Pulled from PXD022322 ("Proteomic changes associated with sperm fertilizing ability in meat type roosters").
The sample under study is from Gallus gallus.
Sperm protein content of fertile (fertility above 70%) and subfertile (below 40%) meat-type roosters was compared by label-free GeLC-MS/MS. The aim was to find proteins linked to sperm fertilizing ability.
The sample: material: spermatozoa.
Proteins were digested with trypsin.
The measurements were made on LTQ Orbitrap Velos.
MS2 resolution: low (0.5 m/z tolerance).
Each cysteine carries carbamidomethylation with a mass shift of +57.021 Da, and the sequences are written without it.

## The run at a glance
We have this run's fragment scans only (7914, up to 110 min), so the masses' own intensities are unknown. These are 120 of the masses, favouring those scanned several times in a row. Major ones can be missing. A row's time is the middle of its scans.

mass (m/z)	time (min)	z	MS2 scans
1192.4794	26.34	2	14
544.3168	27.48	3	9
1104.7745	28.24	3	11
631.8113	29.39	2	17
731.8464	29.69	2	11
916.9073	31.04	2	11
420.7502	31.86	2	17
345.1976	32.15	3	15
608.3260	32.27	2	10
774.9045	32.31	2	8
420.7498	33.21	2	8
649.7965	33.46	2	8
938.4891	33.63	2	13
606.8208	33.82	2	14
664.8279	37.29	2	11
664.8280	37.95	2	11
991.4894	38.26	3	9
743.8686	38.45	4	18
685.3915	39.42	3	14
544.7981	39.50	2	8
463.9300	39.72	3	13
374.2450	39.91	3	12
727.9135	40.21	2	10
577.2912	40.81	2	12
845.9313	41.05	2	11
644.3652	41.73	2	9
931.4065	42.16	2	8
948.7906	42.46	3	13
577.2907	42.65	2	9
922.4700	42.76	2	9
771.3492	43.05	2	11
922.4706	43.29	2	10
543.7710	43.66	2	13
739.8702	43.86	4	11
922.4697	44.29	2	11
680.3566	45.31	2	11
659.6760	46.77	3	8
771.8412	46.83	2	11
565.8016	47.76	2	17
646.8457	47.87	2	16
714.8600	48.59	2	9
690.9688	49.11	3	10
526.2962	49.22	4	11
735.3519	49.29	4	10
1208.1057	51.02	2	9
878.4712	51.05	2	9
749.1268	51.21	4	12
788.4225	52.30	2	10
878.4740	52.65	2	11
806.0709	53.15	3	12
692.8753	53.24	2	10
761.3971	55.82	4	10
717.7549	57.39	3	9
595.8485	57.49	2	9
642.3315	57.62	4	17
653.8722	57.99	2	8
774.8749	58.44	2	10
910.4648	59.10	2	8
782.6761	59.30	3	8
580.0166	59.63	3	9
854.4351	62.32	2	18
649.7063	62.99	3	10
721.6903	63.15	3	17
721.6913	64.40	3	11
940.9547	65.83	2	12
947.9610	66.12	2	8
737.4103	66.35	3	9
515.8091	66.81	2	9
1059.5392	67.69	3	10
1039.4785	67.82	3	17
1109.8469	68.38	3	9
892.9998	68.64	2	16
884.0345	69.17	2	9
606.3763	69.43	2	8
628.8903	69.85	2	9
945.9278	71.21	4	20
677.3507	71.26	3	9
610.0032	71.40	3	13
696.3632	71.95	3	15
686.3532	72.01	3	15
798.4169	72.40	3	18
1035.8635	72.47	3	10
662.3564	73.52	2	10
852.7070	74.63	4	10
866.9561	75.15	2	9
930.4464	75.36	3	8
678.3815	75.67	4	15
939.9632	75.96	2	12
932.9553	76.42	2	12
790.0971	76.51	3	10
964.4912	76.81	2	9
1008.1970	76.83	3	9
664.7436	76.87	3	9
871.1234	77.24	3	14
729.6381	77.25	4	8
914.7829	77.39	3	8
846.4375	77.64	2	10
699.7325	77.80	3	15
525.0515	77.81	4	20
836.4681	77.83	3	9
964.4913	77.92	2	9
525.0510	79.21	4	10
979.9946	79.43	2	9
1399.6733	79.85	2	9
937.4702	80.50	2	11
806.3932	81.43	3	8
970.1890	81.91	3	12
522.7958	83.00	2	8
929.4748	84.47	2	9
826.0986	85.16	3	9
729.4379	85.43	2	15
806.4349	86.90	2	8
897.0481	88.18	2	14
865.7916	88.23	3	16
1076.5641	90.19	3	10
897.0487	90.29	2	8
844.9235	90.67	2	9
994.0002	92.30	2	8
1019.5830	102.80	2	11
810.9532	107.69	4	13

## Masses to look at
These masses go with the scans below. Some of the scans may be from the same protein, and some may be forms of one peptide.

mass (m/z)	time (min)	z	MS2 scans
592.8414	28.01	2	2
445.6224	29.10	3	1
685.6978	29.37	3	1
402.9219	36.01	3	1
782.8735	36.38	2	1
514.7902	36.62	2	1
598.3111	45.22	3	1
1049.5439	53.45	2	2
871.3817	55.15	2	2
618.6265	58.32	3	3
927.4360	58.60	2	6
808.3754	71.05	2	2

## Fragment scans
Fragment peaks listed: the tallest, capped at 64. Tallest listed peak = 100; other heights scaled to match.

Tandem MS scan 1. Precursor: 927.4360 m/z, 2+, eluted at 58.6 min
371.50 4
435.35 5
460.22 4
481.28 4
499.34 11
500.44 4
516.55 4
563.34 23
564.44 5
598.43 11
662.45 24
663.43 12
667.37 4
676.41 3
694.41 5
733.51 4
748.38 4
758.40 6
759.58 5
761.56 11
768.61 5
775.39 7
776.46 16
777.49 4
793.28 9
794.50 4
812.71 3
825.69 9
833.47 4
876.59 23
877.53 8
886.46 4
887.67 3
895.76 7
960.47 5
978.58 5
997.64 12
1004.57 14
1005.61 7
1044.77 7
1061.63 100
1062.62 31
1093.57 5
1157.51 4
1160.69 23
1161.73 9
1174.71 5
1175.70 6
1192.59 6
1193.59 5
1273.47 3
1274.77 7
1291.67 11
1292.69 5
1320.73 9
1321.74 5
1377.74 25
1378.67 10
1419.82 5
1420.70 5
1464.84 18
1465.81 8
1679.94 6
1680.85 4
Putative IDs:
#1 SIDVSCNDSDLVNFIR (confidence 90%)
Annotated peaks:
y_3 435.35
b_6 662.45
b_6+i 663.43
a_7 748.38
b_7-H2O 758.40
y_6 761.56
b_7 776.46
b_7+i 777.49
y_7 876.59
y_7+i 877.53
b_9-H2O 960.47
b_9 978.58
y_9-NH3 1061.63
y_9-NH3+i 1062.62
b_10 1093.57
y_10-H2O 1174.71
y_10-NH3 1175.70
y_10 1192.59
y_10+i 1193.59
b_13 1419.82
b_13+i 1420.70
b_15 1679.94
b_15+i 1680.85

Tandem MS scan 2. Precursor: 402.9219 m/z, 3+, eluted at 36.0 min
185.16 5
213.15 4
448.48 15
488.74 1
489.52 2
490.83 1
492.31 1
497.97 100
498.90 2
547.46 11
Putative IDs:
#1 LVVPAEKVVPR (confidence 90%)
Annotated peaks:
a_2 185.16
b_2 213.15
y_8(2+) 448.48
y_9(2+) 497.97
y_10(2+) 547.46

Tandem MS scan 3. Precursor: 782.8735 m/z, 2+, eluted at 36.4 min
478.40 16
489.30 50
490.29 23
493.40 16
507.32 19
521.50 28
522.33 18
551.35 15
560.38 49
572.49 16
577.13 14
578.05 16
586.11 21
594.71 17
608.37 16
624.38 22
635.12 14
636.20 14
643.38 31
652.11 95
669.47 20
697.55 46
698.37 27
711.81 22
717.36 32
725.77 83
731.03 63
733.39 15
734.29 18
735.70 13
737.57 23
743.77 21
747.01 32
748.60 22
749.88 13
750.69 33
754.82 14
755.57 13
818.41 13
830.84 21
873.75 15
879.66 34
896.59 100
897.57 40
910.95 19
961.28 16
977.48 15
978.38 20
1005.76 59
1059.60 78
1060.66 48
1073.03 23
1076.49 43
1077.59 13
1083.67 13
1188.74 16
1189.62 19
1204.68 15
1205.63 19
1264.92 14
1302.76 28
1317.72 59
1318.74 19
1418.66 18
Putative IDs:
#1 DFNEYQAHAGAITK (confidence 99%)
Annotated peaks:
a_4 478.40
y_5 489.30
y_6 560.38
y_12(2+) 652.11
b_5 669.47
y_7 697.55
y_7+i 698.37
y_13(2+) 725.77
y_9 896.59
y_9+i 897.57
y_10 1059.60
y_10+i 1060.66
b_9 1076.49
b_9+i 1077.59
y_11 1188.74
b_11 1204.68
y_12 1302.76
b_12 1317.72
b_12+i 1318.74
b_13 1418.66

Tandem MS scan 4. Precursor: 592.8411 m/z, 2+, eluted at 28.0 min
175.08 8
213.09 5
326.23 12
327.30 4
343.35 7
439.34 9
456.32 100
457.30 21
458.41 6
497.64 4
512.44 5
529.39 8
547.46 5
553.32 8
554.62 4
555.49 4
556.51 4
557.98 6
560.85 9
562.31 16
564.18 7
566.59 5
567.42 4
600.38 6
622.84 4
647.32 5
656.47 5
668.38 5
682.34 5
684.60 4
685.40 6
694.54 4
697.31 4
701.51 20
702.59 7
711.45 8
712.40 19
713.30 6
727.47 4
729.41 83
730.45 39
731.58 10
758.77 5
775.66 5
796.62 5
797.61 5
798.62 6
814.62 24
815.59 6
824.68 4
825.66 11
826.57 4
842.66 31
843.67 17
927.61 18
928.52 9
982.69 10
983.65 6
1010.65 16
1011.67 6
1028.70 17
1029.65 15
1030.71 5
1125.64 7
Putative IDs:
#1 RTLSAAELPAR (confidence 99%)
Annotated peaks:
y_1 175.08
y_3-NH3 326.23
y_4-NH3 439.34
y_4 456.32
y_4+i 457.30
b_5-NH3 512.44
b_5 529.39
b_6 600.38
y_6 656.47
a_7 701.51
b_7-H2O 711.45
b_7-NH3 712.40
b_7-NH3+i 713.30
y_7 727.47
b_7 729.41
b_7+i 730.45
y_8-H2O 796.62
y_8 814.62
y_8+i 815.59
b_8-H2O 824.68
b_8-NH3 825.66
b_8-NH3+i 826.57
b_8 842.66
b_8+i 843.67
y_9 927.61
y_9+i 928.52
a_10 982.69
b_10 1010.65
y_10 1028.70

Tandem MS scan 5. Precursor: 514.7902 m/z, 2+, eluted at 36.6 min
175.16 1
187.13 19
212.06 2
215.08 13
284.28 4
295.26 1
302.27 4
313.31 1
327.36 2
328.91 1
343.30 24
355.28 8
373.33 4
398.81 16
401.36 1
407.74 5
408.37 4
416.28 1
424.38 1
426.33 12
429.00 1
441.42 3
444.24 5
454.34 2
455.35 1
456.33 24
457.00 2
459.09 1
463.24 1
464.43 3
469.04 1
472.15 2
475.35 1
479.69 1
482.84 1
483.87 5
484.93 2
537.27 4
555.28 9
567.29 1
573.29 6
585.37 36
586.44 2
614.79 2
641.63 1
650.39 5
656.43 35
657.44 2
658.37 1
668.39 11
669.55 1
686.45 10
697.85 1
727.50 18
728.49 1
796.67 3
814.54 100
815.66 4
Compared with scan 4, the neutral mass is about 156.10 Da lighter. Recurring here: scan 4's y_4, y_6, y_7 and y_8. Shifted by that mass: that scan's b_5 to 373.33 (b_4 here), b_6 to 444.24 (b_5 here), b_7 to 573.29 (b_6 here), b_8 to 686.45 (b_7 here).
Putative IDs:
#1 TLSAAELPAR (confidence 99%)
Annotated peaks:
a_2 187.13
b_2 215.08
b_3 302.27
y_3 343.30
b_4-H2O 355.28
b_4 373.33
y_8-H2O(2+) 398.81
y_8(2+) 407.74
b_5-H2O 426.33
b_5 444.24
y_4 456.33
y_9(2+) 464.43
b_6-H2O 555.28
b_6 573.29
y_5 585.37
y_5+i 586.44
y_6 656.43
y_6+i 657.44
b_7-H2O 668.39
b_7-H2O+i 669.55
b_7 686.45
y_7 727.50
y_7+i 728.49
y_8 814.54
y_8+i 815.66

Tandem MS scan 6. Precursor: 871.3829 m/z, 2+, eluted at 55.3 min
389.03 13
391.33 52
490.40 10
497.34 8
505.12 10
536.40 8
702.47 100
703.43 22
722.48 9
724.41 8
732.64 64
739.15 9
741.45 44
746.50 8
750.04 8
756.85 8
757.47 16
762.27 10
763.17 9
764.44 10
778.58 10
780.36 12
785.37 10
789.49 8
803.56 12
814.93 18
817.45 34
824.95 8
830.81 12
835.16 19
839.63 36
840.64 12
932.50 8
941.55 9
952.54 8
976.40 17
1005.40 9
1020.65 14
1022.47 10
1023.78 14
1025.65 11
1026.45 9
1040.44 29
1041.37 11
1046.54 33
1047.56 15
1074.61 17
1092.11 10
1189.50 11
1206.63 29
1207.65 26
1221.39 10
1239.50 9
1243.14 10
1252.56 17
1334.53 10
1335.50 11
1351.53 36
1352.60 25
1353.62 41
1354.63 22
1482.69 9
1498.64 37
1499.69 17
Putative IDs:
#1 FLQM(ox)CNDDPDVFPK (confidence 99%)
Annotated peaks:
y_3 391.33
y_4 490.40
b_4 536.40
y_6 702.47
y_6+i 703.43
y_12(2+) 741.45
y_7 817.45
y_8 932.50
b_8-H2O 1022.47
b_8 1040.44
b_8+i 1041.37
y_9 1046.54
y_9+i 1047.56
y_10-NH3 1189.50
y_10 1206.63
y_10+i 1207.65
b_10 1252.56
b_11-NH3 1334.53
b_11 1351.53
b_11+i 1352.60
y_11 1353.62
y_11+i 1354.63
b_12 1498.64
b_12+i 1499.69

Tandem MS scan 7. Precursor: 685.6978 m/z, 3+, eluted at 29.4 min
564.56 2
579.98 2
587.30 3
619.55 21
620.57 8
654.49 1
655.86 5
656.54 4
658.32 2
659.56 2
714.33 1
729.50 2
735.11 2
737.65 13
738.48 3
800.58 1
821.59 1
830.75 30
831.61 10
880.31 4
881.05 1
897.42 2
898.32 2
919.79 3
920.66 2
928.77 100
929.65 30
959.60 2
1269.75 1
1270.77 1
Putative IDs:
#1 AKPVWYAGREPAAAPATGNK (confidence 99%)
Annotated peaks:
y_6 587.30
b_11-H2O(2+) or y_18(3+) 619.55
y_14(2+) 655.86
y_8 729.50
y_15(2+) 737.65
y_16(2+) 830.75
y_10 897.42
y_18(2+) 928.77

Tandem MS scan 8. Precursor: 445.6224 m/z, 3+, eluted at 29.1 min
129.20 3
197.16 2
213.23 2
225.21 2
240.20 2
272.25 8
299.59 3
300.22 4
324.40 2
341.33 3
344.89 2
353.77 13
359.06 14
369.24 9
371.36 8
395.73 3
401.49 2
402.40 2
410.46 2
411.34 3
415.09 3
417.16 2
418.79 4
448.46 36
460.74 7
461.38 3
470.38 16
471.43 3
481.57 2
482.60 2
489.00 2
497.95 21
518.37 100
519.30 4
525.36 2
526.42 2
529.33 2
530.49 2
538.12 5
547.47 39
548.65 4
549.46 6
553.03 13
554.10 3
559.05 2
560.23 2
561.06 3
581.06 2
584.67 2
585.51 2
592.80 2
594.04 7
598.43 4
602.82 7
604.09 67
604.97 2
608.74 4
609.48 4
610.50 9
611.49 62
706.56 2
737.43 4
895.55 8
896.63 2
Against scan 2, the neutral mass is about 128.10 Da heavier. The peaks in common include scan 2's y_8(2+), y_9(2+) and y_10(2+). Shifted by that mass: that scan's b_2 to 341.33 (b_3 here).
Putative IDs:
#1 KLVVPAEKVVPR (confidence 99%)
Annotated peaks:
b_2-NH3 225.21
y_2 272.25
b_3 341.33
b_7(2+) 369.24
y_3 371.36
y_8(2+) 448.46
y_4 470.38
y_4+i 471.43
y_9(2+) 497.95
y_10(2+) 547.47
y_5 598.43
y_11(2+) 604.09
b_7 737.43
y_8 895.55
y_8+i 896.63

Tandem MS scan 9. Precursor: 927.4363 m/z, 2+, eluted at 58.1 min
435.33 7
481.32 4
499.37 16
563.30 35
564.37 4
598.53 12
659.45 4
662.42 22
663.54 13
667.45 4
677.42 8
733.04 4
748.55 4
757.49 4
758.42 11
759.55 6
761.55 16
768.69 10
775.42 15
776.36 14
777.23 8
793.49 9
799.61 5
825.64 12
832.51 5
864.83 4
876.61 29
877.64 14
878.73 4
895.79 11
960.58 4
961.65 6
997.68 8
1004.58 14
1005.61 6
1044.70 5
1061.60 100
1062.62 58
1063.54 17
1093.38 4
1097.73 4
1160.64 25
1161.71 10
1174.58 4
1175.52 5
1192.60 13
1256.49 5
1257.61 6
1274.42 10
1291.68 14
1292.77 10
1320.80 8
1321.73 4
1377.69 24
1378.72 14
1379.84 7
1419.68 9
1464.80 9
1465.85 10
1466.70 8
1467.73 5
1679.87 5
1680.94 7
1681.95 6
Same precursor as scan 1. Shared peaks include that scan's b_7, b_10, b_13, b_15, y_3, y_6, y_7 and y_10.
Putative IDs:
#1 SIDVSCNDSDLVNFIR (confidence 90%)
Annotated peaks:
y_3 435.33
b_6 662.42
a_7 748.55
b_7-H2O 758.42
b_7-H2O+i 759.55
y_6 761.55
b_7 776.36
b_7+i 777.23
y_7 876.61
y_7+i 877.64
b_9-H2O 960.58
y_9-NH3 1061.60
y_9-NH3+i 1062.62
b_10 1093.38
y_10-H2O 1174.58
y_10 1192.60
b_13 1419.68
b_15 1679.87
b_15+i 1680.94

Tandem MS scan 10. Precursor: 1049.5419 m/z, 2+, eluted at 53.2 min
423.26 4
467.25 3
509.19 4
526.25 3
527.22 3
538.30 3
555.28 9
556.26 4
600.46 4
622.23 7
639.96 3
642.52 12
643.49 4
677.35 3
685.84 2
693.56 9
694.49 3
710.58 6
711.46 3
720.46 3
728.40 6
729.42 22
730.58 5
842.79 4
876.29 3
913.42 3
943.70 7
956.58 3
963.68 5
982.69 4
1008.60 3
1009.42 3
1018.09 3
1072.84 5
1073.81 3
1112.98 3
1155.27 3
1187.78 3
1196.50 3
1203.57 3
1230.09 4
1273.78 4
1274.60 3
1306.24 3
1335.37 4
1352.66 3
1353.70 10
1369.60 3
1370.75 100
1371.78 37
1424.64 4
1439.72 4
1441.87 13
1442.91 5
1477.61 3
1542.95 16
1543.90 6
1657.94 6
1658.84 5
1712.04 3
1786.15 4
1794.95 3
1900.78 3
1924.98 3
Putative IDs:
#1 QAIQDTAPSNETLSSPAVLR (confidence 99%)
Annotated peaks:
b_4-H2O 423.26
y_5 555.28
y_6 642.52
y_6+i 643.49
b_7-H2O 710.58
b_7 728.40
y_7 729.42
y_7+i 730.58
y_8 842.79
y_9 943.70
b_10-H2O 1008.60
y_10 1072.84
y_10+i 1073.81
y_12 1273.78
y_12+i 1274.60
y_13-NH3 1353.70
b_13 1369.60
y_13 1370.75
y_13+i 1371.78
b_14-NH3 1439.72
y_14 1441.87
y_14+i 1442.91
y_15 1542.95
y_16 1657.94
y_16+i 1658.84
b_17 1712.04
y_17 1786.15

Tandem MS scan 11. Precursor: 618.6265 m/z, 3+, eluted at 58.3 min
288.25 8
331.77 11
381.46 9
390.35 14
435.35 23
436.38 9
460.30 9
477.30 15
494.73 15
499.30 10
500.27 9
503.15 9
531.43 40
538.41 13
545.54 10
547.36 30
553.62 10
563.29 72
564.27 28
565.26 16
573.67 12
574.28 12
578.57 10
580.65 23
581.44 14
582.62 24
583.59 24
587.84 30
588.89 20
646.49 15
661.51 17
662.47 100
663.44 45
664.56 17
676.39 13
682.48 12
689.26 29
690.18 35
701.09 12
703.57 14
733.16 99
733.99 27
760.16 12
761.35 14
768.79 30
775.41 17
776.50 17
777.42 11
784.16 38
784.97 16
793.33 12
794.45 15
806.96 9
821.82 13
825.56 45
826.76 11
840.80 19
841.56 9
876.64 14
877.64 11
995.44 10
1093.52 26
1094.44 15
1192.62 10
Same neutral mass as scan 1, at another charge and at about the same time. The peaks in common include scan 1's b_6, b_10, y_3, y_7 and y_10.
Putative IDs:
#1 SIDVSCNDSDLVNFIR (confidence 90%)
Annotated peaks:
y_2 or a_3 288.25
y_6(2+) 381.46
y_3 435.35
y_3+i 436.38
y_4-H2O 531.43
b_10(2+) 547.36
b_6 662.47
b_6+i 663.44
b_14(2+) 784.16
b_15(2+) 840.80
y_7 876.64
b_10 1093.52
b_10+i 1094.44
y_10 1192.62

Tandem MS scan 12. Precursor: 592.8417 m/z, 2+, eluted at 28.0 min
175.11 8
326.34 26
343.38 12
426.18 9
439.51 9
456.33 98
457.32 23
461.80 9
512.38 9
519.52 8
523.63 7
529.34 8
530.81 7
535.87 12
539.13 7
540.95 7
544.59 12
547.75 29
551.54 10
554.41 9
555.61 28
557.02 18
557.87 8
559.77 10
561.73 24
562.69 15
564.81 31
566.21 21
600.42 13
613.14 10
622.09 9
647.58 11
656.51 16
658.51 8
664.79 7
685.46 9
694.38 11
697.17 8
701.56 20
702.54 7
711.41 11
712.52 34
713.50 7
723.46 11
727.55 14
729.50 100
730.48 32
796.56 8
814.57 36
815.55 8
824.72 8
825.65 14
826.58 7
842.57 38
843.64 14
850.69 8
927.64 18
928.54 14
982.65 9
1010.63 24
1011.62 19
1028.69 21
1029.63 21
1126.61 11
Same precursor as scan 4 and at about the same time. Recurring here: that scan's b_10, y_1, y_4, y_6, y_7, y_8, y_9 and y_10.
Putative IDs:
#1 RTLSAAELPAR (confidence 99%)
Annotated peaks:
y_1 175.11
y_3-NH3 326.34
a_3 or y_3 343.38
y_4 456.33
y_4+i 457.32
b_5-NH3 512.38
b_5 529.34
b_6 600.42
y_6 656.51
b_7-H2O 711.41
b_7-NH3 712.52
b_7-NH3+i 713.50
y_7 727.55
b_7 729.50
b_7+i 730.48
y_8-H2O 796.56
y_8 814.57
y_8+i 815.55
b_8-NH3 825.65
b_8-NH3+i 826.58
b_8 842.57
b_8+i 843.64
y_9 927.64
y_9+i 928.54
a_10 982.65
b_10 1010.63
y_10 1028.69

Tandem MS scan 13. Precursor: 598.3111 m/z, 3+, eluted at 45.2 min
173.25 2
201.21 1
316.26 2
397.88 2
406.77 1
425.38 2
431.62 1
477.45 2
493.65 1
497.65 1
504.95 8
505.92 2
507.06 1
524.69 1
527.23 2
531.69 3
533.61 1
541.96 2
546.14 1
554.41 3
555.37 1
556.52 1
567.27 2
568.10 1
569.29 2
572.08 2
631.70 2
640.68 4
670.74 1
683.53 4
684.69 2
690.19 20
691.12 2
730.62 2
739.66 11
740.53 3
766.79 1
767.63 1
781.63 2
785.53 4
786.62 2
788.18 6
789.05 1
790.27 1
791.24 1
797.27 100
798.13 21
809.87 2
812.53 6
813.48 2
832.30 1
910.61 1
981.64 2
Putative IDs:
#1 SIDVVRDPVEEELHR (confidence 99%)
Annotated peaks:
y_3 425.38
y_8(2+) 504.95
y_13(3+) 531.69
y_4 554.41
y_4+i 555.37
y_10(2+) 640.68
y_5 683.53
y_11(2+) 690.19
y_12(2+) 739.66
b_7 785.53
b_7+i 786.62
y_13-H2O(2+) 788.18
y_13(2+) 797.27
y_6 812.53
y_6+i 813.48

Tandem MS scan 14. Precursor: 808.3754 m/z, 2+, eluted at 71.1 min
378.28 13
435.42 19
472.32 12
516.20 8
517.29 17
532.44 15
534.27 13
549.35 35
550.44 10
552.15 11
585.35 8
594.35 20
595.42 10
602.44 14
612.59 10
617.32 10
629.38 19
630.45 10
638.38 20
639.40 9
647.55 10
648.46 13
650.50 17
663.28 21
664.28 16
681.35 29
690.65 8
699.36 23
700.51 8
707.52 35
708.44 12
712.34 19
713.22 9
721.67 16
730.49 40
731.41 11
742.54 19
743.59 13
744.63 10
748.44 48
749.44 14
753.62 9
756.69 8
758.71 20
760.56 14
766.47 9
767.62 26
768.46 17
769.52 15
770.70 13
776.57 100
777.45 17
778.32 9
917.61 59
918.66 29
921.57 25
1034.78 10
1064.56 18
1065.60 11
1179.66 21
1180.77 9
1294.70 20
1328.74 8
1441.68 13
Putative IDs:
#1 SSFDDM(ox)LPGTNFLR (confidence 90%)
#2 SSFDDM(ox)PLGTNFLR (confidence 10%)
Two adjacent residues could be the other way round.
Annotated peaks for the first candidate:
y_3 435.42
y_4-NH3 532.44
b_5-H2O 534.27
y_4 549.35
y_4+i 550.44
b_5 552.15
y_5 650.50
b_6-H2O 681.35
y_6-NH3 690.65
b_6 699.36
b_6+i 700.51
y_6 707.52
y_6+i 708.44
y_12(2+) 721.67
y_8 917.61
y_8+i 918.66
y_9 1064.56
y_9+i 1065.60
y_10 1179.66
y_10+i 1180.77
y_11 1294.70
b_12 1328.74
y_12 or b_13 1441.68

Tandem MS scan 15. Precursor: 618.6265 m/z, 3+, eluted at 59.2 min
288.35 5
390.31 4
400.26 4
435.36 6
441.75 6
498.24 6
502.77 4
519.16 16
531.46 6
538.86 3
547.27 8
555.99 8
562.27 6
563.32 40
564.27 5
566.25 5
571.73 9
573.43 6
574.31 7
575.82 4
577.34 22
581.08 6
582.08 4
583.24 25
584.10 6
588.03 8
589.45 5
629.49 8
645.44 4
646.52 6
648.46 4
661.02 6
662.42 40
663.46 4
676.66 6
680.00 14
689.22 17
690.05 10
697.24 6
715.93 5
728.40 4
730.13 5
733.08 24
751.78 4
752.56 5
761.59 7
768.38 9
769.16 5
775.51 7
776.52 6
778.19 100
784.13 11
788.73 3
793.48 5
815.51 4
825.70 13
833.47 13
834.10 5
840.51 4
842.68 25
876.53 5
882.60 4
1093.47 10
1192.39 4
The same precursor as scan 11. The peaks in common include that scan's b_6, b_10, b_10(2+), b_14(2+), b_15(2+), y_3 and y_7.
Putative IDs:
#1 SIDVSCNDSDLVNFIR (confidence 90%)
Annotated peaks:
y_3 435.36
b_10(2+) 547.27
y_10-H2O(2+) 588.03
y_5 648.46
b_6 662.42
b_6+i 663.46
y_6 761.59
b_14(2+) 784.13
b_15(2+) 840.51
y_7 876.53
b_10 1093.47

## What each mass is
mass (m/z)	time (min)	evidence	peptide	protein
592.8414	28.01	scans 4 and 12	RTLSAAELPAR	CFAP57
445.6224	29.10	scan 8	KLVVPAEKVVPR	TEKT2
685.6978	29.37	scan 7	AKPVWYAGREPAAAPATGNK	OGDH
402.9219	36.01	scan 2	LVVPAEKVVPR	TEKT2
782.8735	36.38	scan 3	DFNEYQAHAGAITK	CFAP57
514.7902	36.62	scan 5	TLSAAELPAR	CFAP57
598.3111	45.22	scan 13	SIDVVRDPVEEELHR	TEKT2
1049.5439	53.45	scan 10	QAIQDTAPSNETLSSPAVLR	CFAP57
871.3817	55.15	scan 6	FLQM(ox)CNDDPDVFPK	OGDH
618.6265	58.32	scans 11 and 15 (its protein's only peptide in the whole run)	SIDVSCNDSDLVNFIR	TRPM8 (rests on one peptide)
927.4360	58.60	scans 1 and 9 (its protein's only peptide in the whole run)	SIDVSCNDSDLVNFIR	TRPM8 (rests on one peptide)
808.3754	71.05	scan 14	SSFDDM(ox)LPGTNFLR	OGDH

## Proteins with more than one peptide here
- Scans 2, 8 and 13: 3 peptides of Tektin (TEKT2, A0A8V0YQ52). These scans cover residues 112-126 and 383-394 of its 417 residues.
- Scans 3, 4, 5, 10 and 12: 4 peptides of Cilia and flagella associated protein 57 (CFAP57, A0A8V0ZRE1). These scans cover residues 98-108, 621-634 and 1163-1182 of its 1238 residues.
- Scans 6, 7 and 14: 3 peptides of 2-oxoglutarate dehydrogenase complex component E1 (OGDH, A0A8V0Z707). These scans cover residues 812-825, 882-895 and 992-1011 of its 1035 residues.